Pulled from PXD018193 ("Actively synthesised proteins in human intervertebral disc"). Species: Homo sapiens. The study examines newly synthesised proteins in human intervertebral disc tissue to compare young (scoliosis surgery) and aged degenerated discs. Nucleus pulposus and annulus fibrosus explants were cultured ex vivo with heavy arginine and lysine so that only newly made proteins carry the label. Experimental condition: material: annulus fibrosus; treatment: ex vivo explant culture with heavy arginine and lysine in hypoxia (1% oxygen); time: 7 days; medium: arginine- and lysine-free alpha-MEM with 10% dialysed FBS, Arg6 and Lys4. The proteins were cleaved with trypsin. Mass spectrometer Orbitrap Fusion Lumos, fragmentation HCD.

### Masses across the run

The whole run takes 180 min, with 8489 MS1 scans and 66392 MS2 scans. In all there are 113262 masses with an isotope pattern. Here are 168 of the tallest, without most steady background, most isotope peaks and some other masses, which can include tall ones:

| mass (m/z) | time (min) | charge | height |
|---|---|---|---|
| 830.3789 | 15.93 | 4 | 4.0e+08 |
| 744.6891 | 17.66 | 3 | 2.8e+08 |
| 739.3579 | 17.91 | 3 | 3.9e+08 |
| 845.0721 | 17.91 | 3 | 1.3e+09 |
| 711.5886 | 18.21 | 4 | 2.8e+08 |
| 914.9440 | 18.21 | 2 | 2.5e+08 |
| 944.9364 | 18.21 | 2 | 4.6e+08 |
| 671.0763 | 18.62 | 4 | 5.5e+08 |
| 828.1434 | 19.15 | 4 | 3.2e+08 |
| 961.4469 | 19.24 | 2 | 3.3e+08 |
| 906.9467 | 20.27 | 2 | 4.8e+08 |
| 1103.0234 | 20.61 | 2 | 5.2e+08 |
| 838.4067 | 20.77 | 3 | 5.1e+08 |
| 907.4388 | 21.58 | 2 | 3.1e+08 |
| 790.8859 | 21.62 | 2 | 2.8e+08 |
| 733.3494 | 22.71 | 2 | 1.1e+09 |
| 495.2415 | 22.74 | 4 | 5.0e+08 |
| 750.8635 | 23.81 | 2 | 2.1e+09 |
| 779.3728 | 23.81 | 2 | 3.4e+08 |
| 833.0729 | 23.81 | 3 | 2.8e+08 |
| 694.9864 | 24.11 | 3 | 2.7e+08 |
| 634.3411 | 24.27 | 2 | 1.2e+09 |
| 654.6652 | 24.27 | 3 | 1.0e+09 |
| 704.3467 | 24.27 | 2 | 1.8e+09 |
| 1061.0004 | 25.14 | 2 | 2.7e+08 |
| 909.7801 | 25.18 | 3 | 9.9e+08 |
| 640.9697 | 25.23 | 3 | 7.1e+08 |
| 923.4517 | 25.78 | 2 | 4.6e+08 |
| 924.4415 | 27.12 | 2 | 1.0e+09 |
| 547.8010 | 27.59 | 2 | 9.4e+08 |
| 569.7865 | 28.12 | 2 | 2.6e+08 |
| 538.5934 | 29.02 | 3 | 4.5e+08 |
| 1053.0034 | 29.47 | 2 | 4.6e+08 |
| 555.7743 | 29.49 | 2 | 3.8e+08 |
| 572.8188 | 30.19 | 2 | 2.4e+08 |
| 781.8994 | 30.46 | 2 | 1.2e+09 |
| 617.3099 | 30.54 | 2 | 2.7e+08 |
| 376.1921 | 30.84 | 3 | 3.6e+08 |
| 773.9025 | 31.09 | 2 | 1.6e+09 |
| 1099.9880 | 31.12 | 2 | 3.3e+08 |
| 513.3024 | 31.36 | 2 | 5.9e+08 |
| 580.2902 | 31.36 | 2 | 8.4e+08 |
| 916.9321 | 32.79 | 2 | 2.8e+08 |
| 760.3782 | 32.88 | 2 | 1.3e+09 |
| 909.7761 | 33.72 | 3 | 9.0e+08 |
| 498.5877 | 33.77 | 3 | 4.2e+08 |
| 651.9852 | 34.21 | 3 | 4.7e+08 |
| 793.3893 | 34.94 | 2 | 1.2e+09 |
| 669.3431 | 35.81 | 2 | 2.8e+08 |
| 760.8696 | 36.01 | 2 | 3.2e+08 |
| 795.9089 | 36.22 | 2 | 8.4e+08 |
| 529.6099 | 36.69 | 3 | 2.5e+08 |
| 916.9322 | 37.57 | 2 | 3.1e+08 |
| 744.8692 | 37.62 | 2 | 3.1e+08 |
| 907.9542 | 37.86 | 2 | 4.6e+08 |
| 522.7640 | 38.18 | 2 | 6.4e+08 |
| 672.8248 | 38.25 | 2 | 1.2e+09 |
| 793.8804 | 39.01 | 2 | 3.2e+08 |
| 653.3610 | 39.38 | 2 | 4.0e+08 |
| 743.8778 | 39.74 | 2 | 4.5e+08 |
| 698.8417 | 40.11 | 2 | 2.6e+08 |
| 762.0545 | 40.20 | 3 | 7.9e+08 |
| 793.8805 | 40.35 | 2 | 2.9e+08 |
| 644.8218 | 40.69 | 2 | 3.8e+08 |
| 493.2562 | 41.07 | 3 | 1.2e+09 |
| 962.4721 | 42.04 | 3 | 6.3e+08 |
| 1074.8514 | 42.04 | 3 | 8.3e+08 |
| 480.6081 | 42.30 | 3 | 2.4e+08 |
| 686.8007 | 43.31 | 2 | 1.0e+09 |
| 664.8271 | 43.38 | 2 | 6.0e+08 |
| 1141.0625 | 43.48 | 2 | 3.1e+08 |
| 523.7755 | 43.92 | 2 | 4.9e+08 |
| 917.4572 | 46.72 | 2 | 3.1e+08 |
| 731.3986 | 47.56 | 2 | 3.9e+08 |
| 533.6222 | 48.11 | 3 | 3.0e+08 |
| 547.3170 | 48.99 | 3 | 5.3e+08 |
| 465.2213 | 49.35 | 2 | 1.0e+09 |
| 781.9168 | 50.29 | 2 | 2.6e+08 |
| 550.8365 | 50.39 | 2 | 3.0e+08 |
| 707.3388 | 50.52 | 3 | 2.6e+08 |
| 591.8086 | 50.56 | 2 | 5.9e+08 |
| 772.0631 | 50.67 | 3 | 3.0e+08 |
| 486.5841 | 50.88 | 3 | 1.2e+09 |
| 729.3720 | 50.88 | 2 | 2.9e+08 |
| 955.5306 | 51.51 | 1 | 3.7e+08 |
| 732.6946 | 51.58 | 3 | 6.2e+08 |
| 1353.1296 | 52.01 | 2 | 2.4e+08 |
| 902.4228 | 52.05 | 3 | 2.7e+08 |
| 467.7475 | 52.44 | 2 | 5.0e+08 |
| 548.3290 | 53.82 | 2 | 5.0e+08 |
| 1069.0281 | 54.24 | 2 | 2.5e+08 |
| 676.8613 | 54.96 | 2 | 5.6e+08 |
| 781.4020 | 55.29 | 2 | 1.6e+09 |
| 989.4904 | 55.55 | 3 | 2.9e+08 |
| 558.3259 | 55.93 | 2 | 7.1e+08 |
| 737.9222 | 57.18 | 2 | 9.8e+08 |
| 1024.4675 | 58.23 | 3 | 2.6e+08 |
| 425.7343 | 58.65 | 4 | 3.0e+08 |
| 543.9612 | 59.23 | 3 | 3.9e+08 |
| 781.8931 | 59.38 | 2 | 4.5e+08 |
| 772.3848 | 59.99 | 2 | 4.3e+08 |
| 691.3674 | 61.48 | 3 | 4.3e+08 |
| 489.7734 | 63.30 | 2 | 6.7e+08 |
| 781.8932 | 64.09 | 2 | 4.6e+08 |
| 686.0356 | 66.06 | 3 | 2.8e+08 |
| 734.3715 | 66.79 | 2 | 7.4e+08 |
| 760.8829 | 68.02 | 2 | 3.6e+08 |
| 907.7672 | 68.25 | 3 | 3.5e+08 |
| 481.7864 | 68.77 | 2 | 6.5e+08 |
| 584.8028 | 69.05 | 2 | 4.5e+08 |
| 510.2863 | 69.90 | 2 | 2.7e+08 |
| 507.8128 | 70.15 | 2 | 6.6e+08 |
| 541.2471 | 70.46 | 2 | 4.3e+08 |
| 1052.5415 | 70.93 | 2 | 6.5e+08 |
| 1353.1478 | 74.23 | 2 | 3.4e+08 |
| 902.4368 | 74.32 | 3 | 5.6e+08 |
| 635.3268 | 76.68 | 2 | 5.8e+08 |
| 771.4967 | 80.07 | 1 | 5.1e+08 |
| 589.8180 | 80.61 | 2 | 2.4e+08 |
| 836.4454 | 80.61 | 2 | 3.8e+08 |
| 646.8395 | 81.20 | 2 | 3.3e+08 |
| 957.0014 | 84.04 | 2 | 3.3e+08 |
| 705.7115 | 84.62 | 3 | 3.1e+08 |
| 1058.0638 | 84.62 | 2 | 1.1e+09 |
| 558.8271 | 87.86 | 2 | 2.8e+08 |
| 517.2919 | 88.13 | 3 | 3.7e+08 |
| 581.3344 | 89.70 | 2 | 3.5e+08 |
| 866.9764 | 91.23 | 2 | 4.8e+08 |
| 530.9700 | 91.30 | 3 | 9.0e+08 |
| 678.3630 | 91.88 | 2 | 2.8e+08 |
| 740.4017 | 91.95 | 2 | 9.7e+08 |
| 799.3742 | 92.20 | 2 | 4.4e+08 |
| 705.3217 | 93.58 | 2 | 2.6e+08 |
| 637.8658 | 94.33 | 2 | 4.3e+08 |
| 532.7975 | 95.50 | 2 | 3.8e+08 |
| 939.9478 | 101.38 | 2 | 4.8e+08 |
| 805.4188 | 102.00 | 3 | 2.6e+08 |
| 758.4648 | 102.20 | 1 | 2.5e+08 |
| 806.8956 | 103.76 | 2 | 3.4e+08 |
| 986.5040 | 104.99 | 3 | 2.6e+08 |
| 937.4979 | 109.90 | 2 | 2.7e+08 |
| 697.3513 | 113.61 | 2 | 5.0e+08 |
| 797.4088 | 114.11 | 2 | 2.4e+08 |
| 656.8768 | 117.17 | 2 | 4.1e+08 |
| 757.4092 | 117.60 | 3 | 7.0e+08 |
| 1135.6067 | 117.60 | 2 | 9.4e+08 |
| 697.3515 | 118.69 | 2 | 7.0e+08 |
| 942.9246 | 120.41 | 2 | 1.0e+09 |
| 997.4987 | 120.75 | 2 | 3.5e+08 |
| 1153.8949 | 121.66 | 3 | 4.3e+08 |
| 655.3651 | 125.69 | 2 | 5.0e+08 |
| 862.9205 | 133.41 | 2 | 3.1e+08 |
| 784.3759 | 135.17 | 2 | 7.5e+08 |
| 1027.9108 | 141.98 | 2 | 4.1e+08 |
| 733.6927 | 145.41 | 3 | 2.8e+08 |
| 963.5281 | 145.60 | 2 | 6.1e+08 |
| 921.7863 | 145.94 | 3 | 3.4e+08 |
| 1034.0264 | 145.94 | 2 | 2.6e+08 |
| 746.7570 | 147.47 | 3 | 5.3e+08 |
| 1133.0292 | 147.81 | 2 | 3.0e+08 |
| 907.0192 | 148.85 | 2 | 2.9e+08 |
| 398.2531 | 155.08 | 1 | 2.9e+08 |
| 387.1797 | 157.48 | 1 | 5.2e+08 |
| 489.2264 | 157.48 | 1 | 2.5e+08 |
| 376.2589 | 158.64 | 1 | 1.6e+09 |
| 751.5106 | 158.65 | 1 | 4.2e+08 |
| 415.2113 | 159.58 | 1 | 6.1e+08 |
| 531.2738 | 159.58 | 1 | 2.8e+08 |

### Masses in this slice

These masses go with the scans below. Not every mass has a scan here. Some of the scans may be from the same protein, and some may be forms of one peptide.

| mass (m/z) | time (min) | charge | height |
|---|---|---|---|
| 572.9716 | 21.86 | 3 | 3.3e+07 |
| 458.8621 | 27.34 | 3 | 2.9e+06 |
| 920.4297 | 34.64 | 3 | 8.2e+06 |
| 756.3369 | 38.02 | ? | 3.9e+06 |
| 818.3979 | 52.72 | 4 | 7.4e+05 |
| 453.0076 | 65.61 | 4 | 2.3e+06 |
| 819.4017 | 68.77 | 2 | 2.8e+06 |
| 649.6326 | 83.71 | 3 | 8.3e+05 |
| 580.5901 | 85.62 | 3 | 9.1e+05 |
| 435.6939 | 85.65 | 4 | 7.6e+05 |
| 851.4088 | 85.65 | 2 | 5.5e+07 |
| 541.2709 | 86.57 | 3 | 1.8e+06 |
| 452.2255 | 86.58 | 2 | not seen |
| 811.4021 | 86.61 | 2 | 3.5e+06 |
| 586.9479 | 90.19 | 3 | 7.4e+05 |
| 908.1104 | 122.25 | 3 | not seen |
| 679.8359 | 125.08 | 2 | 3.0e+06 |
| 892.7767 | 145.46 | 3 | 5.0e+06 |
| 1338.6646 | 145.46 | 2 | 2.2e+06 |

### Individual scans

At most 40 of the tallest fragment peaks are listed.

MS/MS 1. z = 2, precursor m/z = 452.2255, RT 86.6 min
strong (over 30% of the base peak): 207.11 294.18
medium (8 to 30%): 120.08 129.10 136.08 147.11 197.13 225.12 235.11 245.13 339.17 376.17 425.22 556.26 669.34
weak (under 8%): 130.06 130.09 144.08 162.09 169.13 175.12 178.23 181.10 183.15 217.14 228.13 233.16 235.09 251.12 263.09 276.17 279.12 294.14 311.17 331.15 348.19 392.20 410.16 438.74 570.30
Candidates, best first:
- SFIMMFK	0.99
From: Procollagen C-endopeptidase enhancer 2 (PCOLCE2, Q9UKZ9)
Fragment ions:
* 147.11 = y1
* 294.18 = y2
* 425.22 = y3
* 556.26 = y4
* 669.34 = y5
* 235.11 = b2
* 348.19 = b3
* 129.10 = y1-H2O
* 130.09 = y1-NH3
* 276.17 = y2-H2O
* 207.11 = a2
* 217.14 = int. IM-CO
* 235.09 = int. MM-CO
* 245.13 = int. IM
* 251.12 = int. MF-CO
* 263.09 = int. MM
* 279.12 = int. MF
* 376.17 = int. IMM
* 392.20 = int. FIM
* 410.16 = int. MMF
* 120.08 = immonium F

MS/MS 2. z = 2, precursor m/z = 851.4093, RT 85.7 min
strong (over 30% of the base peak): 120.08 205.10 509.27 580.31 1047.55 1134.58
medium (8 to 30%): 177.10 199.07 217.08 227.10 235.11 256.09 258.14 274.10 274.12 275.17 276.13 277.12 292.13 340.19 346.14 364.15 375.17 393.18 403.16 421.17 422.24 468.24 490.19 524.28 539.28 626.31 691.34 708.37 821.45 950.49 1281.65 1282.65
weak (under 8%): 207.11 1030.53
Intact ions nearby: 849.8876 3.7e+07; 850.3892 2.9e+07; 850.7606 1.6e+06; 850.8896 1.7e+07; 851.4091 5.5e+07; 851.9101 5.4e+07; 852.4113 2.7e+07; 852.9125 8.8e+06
Candidates, best first:
- FGSEFSPELQASFQK	0.99
From: Hemoglobin fetal subunit beta (P02081, Bos taurus) (or a close relative), a common contaminant
Fragment ions:
* 275.17 = y2
* 422.24 = y3
* 509.27 = y4
* 580.31 = y5
* 708.37 = y6
* 821.45 = y7
* 950.49 = y8
* 1047.55 = y9
* 524.28 = y9^2+
* 1134.58 = y10
* 1281.65 = y11
* 205.10 = b2
* 292.13 = b3
* 421.17 = b4
* 258.14 = y2-NH3
* 691.34 = y6-NH3
* 1030.53 = y9-NH3
* 274.12 = b3-H2O
* 403.16 = b4-H2O
* 177.10 = a2
* 393.18 = a4
* 199.07 = int. SE-H2O
* 207.11 = int. FS-CO
* 217.08 = int. SE
* 227.10 = int. PE
* 235.11 = int. FS
* 256.09 = int. GSE-H2O
* 274.10 = int. GSE
* 276.13 = int. FQ
* 277.12 = int. EF
* 340.19 = int. PEL
* 346.14 = int. SEF-H2O
* 364.15 = int. SEF
* 468.24 = int. PELQ
* 539.28 = int. PELQA
* 626.31 = int. PELQAS
* 120.08 = immonium F
* 1282.65 = y11 isotope

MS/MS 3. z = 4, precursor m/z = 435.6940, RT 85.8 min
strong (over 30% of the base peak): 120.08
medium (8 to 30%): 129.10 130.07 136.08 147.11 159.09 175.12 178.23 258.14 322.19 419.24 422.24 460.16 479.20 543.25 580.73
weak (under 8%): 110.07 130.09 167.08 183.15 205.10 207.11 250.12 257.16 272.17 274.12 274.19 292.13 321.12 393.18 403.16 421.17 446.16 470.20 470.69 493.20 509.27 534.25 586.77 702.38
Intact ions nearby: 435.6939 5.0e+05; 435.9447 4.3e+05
Relative to scan 2, the neutral mass is about 37.94 Da heavier. Shared peaks include that scan's b2, b3, b4, y3 and y4. Moved by the same mass, divided by the ion's charge: scan 2's y9^2+ to 543.25.
Candidates, best first:
- FGSEFSPELQASFQK with a calcium ion in place of two protons (+37.947 Da) (unlocalised)	0.90
From: Hemoglobin fetal subunit beta (P02081, Bos taurus) (or a close relative), a common contaminant
Fragment ions:
* 147.11 = y1
* 422.24 = y3
* 509.27 = y4
* 543.25 = y9^2+
* 586.77 = y10^2+
* 205.10 = b2
* 292.13 = b3
* 421.17 = b4
* 129.10 = y1-H2O
* 130.09 = y1-NH3
* 257.16 = y2-H2O
* 258.14 = y2-NH3
* 534.25 = y9-H2O^2+
* 274.12 = b3-H2O
* 403.16 = b4-H2O
* 393.18 = a4
* 120.08 = immonium F

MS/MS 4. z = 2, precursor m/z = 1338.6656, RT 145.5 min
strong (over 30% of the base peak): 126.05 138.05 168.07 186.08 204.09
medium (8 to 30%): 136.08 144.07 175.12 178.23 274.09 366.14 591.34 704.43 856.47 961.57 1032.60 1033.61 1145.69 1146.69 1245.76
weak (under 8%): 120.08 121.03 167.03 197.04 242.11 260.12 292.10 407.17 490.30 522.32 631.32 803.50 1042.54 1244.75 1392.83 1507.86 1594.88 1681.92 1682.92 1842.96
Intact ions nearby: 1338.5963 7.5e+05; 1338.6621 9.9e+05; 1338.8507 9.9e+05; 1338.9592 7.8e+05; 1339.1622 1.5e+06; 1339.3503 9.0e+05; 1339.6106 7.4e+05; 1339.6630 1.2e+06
Candidates, best first:
- TGTLEGNYC(cam)SSDFVLAGTVITTITR	0.90
From: Procollagen C-endopeptidase enhancer 2 (PCOLCE2, Q9UKZ9)
Fragment ions:
* 175.12 = y1
* 490.30 = y4
* 591.34 = y5
* 704.43 = y6
* 803.50 = y7
* 961.57 = y9
* 1032.60 = y10
* 1145.69 = y11
* 1244.75 = y12
* 260.12 = b3
* 242.11 = b3-H2O
* 120.08 = immonium F
* 136.08 = immonium Y
* 1033.61 = y10 isotope
* 1146.69 = y11 isotope

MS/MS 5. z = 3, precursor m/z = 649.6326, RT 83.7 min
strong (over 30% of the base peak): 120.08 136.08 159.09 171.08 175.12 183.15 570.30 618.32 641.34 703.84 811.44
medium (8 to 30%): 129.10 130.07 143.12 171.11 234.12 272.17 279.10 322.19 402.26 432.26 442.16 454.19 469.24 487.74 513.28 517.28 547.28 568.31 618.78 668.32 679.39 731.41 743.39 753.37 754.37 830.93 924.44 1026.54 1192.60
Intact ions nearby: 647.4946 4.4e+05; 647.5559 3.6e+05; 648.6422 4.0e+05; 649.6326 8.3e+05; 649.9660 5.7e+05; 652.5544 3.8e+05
Candidates, best first:
- YDYVAVFN(deam)GGEVN(deam)DARR	0.95
From: Procollagen C-endopeptidase enhancer 2 (PCOLCE2, Q9UKZ9)
Fragment ions:
* 175.12 = y1
* 402.26 = y3
* 517.28 = y4
* 487.74 = y9^2+
* 618.78 = y11^2+
* 668.32 = y12^2+
* 703.84 = y13^2+
* 753.37 = y14^2+
* 279.10 = b2
* 442.16 = b3
* 120.08 = immonium F
* 136.08 = immonium Y

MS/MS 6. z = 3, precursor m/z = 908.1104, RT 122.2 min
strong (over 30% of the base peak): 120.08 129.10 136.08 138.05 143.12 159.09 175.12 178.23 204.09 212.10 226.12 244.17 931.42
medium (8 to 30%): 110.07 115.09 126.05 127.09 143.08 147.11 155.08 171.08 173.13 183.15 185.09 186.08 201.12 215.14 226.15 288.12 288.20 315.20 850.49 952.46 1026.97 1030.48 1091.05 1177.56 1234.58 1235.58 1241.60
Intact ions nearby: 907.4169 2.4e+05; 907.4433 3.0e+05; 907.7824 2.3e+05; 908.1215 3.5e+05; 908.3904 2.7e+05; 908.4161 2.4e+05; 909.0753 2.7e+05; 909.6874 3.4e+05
Candidates, best first:
- (carb)-TPNWPDRDYPAGVTC(cam)VWHIVAPK	0.35
From: Procollagen C-endopeptidase enhancer 2 (PCOLCE2, Q9UKZ9), if the peptide is right
Fragment ions:
* 147.11 = y1
* 244.17 = y2
* 315.20 = y3
* 850.49 = y7
* 1091.05 = y19^2+
* 129.10 = y1-H2O
* 226.15 = y2-H2O
* 226.12 = int. PAG
* 110.07 = immonium H
* 136.08 = immonium Y
* 159.09 = immonium W

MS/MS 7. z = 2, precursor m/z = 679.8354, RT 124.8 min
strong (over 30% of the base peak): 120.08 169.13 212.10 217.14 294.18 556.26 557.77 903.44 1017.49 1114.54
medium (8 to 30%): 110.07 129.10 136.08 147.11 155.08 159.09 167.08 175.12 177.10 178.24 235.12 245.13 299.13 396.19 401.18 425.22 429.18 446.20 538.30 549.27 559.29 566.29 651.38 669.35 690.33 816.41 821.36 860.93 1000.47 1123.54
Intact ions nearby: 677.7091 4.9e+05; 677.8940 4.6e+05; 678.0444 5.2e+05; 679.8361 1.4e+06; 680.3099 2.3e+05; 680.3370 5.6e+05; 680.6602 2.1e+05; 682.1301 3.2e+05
Compared with scan 1, the neutral mass is about 455.22 Da heavier. The peaks in common include scan 1's y1, y2, y3, y4 and y5. Shifted by that mass: that scan's b2 to 690.33 (b6 here).
Candidates, best first:
- IMPNSFIMMFK	0.99
From: Procollagen C-endopeptidase enhancer 2 (PCOLCE2, Q9UKZ9)
Fragment ions:
* 147.11 = y1
* 294.18 = y2
* 425.22 = y3
* 556.26 = y4
* 669.35 = y5
* 816.41 = y6
* 903.44 = y7
* 1017.49 = y8
* 1114.54 = y9
* 557.77 = y9^2+
* 245.13 = b2
* 690.33 = b6
* 129.10 = y1-H2O
* 1000.47 = y8-NH3
* 549.27 = y9-NH3^2+
* 217.14 = a2
* 212.10 = int. PN
* 299.13 = int. PNS
* 446.20 = int. PNSF
* 559.29 = int. PNSFI
* 120.08 = immonium F

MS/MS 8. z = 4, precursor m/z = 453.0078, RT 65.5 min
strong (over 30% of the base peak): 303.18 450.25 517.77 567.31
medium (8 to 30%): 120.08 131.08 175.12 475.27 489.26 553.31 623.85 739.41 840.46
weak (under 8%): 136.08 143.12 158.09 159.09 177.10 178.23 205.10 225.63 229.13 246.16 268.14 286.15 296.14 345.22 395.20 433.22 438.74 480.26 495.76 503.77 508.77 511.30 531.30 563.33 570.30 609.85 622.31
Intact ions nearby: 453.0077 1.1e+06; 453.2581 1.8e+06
Candidates, best first:
- SARPVLDTHGVIIFGAR	0.99
From: Collagen alpha-2(XI) chain (COL11A2, P13942)
Fragment ions:
* 175.12 = y1
* 246.16 = y2
* 303.18 = y3
* 450.25 = y4
* 225.63 = y4^2+
* 563.33 = y5
* 158.09 = b3^2+
* 511.30 = b5
* 739.41 = b7
* 840.46 = b8
* 489.26 = b9^2+
* 517.77 = b10^2+
* 567.31 = b11^2+
* 623.85 = b12^2+
* 229.13 = y2-NH3
* 286.15 = y3-NH3
* 433.22 = y4-NH3
* 395.20 = b4-NH3
* 480.26 = b9-H2O^2+
* 508.77 = b10-H2O^2+
* 131.08 = a2
* 177.10 = int. FG-CO
* 205.10 = int. FG
* 296.14 = int. THG
* 120.08 = immonium F

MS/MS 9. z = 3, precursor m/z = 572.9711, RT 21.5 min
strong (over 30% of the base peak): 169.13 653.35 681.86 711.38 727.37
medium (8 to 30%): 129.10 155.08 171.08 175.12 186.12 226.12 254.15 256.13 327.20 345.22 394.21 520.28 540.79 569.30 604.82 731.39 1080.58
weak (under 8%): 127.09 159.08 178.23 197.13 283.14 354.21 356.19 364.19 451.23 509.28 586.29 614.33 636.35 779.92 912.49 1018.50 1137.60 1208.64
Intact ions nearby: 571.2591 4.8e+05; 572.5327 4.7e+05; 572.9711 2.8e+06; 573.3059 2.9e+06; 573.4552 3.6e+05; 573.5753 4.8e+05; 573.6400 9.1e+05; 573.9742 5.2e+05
Candidates, best first:
- TGPVGPAGPAGKP(ox)GPDGLR	0.75
From: Collagen alpha-2(XI) chain (COL11A2, P13942), if the peptide is right
Fragment ions:
* 175.12 = y1
* 345.22 = y3
* 614.33 = y6
* 727.37 = y7
* 364.19 = y7^2+
* 912.49 = y9
* 1080.58 = y11
* 540.79 = y11^2+
* 1137.60 = y12
* 569.30 = y12^2+
* 1208.64 = y13
* 604.82 = y13^2+
* 653.35 = y14^2+
* 681.86 = y15^2+
* 731.39 = y16^2+
* 779.92 = y17^2+
* 520.28 = y17^3+
* 159.08 = b2
* 256.13 = b3
* 394.21 = b5-H2O
* 127.09 = int. GP-CO
* 155.08 = int. GP
* 169.13 = int. PV-CO
* 171.08 = int. P(ox)G
* 186.12 = int. GK
* 197.13 = int. PV
* 226.12 = int. GPA
* 254.15 = int. GPV
* 283.14 = int. GPAG
* 354.21 = int. PAGK
* 356.19 = int. GKP(ox)G
* 451.23 = int. PAGPAG

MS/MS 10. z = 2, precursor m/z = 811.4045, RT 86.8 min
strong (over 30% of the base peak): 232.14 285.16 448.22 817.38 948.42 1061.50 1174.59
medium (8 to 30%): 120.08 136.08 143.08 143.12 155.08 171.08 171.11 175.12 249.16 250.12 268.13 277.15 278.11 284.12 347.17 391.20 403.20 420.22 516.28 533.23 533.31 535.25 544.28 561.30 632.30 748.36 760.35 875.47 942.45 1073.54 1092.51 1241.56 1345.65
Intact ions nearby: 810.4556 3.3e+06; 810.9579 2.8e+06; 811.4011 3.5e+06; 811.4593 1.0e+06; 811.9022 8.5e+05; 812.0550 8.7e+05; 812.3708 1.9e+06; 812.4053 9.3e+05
Candidates, best first:
- GLNYIIMGQVGEDGR	0.99
From: Procollagen C-endopeptidase enhancer 2 (PCOLCE2, Q9UKZ9)
Fragment ions:
* 175.12 = y1
* 232.14 = y2
* 347.17 = y3
* 533.23 = y5
* 632.30 = y6
* 760.35 = y7
* 817.38 = y8
* 948.42 = y9
* 1061.50 = y10
* 1174.59 = y11
* 171.11 = b2
* 285.16 = b3
* 448.22 = b4
* 561.30 = b5
* 268.13 = b3-NH3
* 544.28 = b5-NH3
* 143.12 = a2
* 420.22 = a4
* 533.31 = a5
* 249.16 = int. YI-CO
* 250.12 = int. NY-CO
* 277.15 = int. YI
* 278.11 = int. NY
* 391.20 = int. LNY
* 136.08 = immonium Y

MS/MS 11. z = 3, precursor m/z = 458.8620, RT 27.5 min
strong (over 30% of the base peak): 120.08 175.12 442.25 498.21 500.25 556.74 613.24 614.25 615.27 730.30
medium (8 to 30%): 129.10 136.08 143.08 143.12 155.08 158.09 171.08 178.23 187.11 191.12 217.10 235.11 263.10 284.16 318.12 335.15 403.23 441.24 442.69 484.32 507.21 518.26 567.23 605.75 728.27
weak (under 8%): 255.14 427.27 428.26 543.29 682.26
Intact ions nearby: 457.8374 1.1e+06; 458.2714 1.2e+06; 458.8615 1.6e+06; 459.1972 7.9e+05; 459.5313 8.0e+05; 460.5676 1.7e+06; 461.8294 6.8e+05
Candidates, best first:
- FDVERDN(deam)YC(cam)R	0.99
From: Procollagen C-endopeptidase enhancer 2 (PCOLCE2, Q9UKZ9)
Fragment ions:
* 175.12 = y1
* 335.15 = y2
* 498.21 = y3
* 613.24 = y4
* 728.27 = y5
* 442.69 = y6^2+
* 507.21 = y7^2+
* 556.74 = y8^2+
* 614.25 = y9^2+
* 263.10 = b2
* 158.09 = y1-NH3
* 318.12 = y2-NH3
* 605.75 = y9-NH3^2+
* 235.11 = a2
* 500.25 = int. DVER
* 120.08 = immonium F
* 136.08 = immonium Y

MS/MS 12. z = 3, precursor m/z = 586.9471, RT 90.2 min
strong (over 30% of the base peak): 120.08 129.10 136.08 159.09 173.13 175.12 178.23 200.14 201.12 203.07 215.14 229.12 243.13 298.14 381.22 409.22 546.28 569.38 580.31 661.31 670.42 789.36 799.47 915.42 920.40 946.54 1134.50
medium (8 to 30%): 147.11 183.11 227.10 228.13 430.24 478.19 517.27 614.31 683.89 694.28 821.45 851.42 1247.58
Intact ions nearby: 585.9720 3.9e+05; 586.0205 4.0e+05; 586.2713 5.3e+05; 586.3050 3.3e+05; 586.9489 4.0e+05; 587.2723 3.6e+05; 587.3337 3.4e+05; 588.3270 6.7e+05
Candidates, best first:
- (cam)-FGSEFSPELQASFQK	0.35
From: Hemoglobin fetal subunit beta (P02081, Bos taurus) (or a close relative), a common contaminant, if the peptide is right
Fragment ions:
* 147.11 = y1
* 580.31 = y5
* 821.45 = y7
* 478.19 = b4
* 129.10 = y1-H2O
* 694.28 = b6-H2O
* 120.08 = immonium F

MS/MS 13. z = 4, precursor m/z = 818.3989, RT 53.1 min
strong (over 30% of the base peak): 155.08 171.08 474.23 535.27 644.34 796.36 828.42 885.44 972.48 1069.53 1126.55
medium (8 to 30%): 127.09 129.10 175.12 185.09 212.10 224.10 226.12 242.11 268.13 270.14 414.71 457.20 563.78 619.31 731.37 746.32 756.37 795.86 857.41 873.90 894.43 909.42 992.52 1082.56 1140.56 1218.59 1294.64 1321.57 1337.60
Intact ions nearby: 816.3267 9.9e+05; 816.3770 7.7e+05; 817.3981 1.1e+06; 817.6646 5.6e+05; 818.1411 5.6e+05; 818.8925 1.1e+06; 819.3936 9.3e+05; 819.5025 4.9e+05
Candidates, best first: unknown

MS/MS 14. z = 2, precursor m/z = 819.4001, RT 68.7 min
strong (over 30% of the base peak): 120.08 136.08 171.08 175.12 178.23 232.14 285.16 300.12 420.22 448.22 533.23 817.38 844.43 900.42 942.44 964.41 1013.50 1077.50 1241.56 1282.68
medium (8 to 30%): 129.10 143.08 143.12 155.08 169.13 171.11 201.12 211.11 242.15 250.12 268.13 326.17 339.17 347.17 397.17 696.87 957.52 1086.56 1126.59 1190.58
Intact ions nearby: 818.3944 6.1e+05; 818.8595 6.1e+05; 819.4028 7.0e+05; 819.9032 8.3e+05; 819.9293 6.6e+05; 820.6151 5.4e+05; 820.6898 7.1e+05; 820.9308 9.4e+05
Against scan 10, the neutral mass is about 15.99 Da heavier. Shared peaks include scan 10's b2, b3, b4, y1, y2, y3, y5 and y8. Shifted by that mass: scan 10's y9 to 964.41, y10 to 1077.50, y11 to 1190.58.
Candidates, best first:
- GLNYIIM(ox)GQVGEDGR	0.99
From: Procollagen C-endopeptidase enhancer 2 (PCOLCE2, Q9UKZ9)
Fragment ions:
* 175.12 = y1
* 232.14 = y2
* 347.17 = y3
* 533.23 = y5
* 817.38 = y8
* 964.41 = y9
* 1077.50 = y10
* 1190.58 = y11
* 171.11 = b2
* 285.16 = b3
* 448.22 = b4
* 900.42 = y9-CH4SO
* 1013.50 = y10-CH4SO
* 1126.59 = y11-CH4SO
* 268.13 = b3-NH3
* 143.12 = a2
* 420.22 = a4
* 136.08 = immonium Y

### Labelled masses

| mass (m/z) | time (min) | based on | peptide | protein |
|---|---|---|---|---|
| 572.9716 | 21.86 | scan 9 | TGPVGPAGPAGKP(ox)GPDGLR (uncertain) | COL11A2, if the peptide is right |
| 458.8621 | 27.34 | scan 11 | FDVERDN(deam)YC(cam)R | PCOLCE2 |
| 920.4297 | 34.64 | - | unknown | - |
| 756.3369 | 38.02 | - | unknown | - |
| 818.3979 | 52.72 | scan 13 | unknown | - |
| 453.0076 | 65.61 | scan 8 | SARPVLDTHGVIIFGAR | COL11A2 |
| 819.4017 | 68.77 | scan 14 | GLNYIIM(ox)GQVGEDGR | PCOLCE2 |
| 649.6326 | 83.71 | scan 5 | YDYVAVFN(deam)GGEVN(deam)DARR | PCOLCE2 |
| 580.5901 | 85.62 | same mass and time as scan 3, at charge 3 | FGSEFSPELQASFQK and a calcium ion in place of two protons (+37.947 Da), position not fixed by the fragments | Hemoglobin fetal subunit beta (P02081) of Bos taurus (or a close relative), a contaminant |
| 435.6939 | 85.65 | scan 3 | FGSEFSPELQASFQK and a calcium ion in place of two protons (+37.947 Da), position not fixed by the fragments | Hemoglobin fetal subunit beta (P02081) of Bos taurus (or a close relative), a contaminant |
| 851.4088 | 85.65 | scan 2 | FGSEFSPELQASFQK | Hemoglobin fetal subunit beta (P02081) of Bos taurus (or a close relative), a contaminant |
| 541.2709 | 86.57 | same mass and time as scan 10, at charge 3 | GLNYIIMGQVGEDGR | PCOLCE2 |
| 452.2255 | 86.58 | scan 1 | SFIMMFK | PCOLCE2 |
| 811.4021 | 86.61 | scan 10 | GLNYIIMGQVGEDGR | PCOLCE2 |
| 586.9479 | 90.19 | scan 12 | (cam)-FGSEFSPELQASFQK (only a guess) | Hemoglobin fetal subunit beta (P02081) of Bos taurus (or a close relative), a contaminant, if the peptide is right |
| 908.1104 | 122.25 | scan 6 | (carb)-TPNWPDRDYPAGVTC(cam)VWHIVAPK (only a guess) | PCOLCE2, if the peptide is right |
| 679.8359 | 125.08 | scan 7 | IMPNSFIMMFK | PCOLCE2 |
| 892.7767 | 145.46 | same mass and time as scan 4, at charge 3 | TGTLEGNYC(cam)SSDFVLAGTVITTITR | PCOLCE2 |
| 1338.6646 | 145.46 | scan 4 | TGTLEGNYC(cam)SSDFVLAGTVITTITR | PCOLCE2 |

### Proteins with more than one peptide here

- Scans 1, 4, 5, 7, 10, 11 and 14: 6 peptides of Procollagen C-endopeptidase enhancer 2 (PCOLCE2, Q9UKZ9). These scans cover residues 200-226, 304-328, 373-387 and 390-400 of its 415 residues. Scan 6 may belong here too.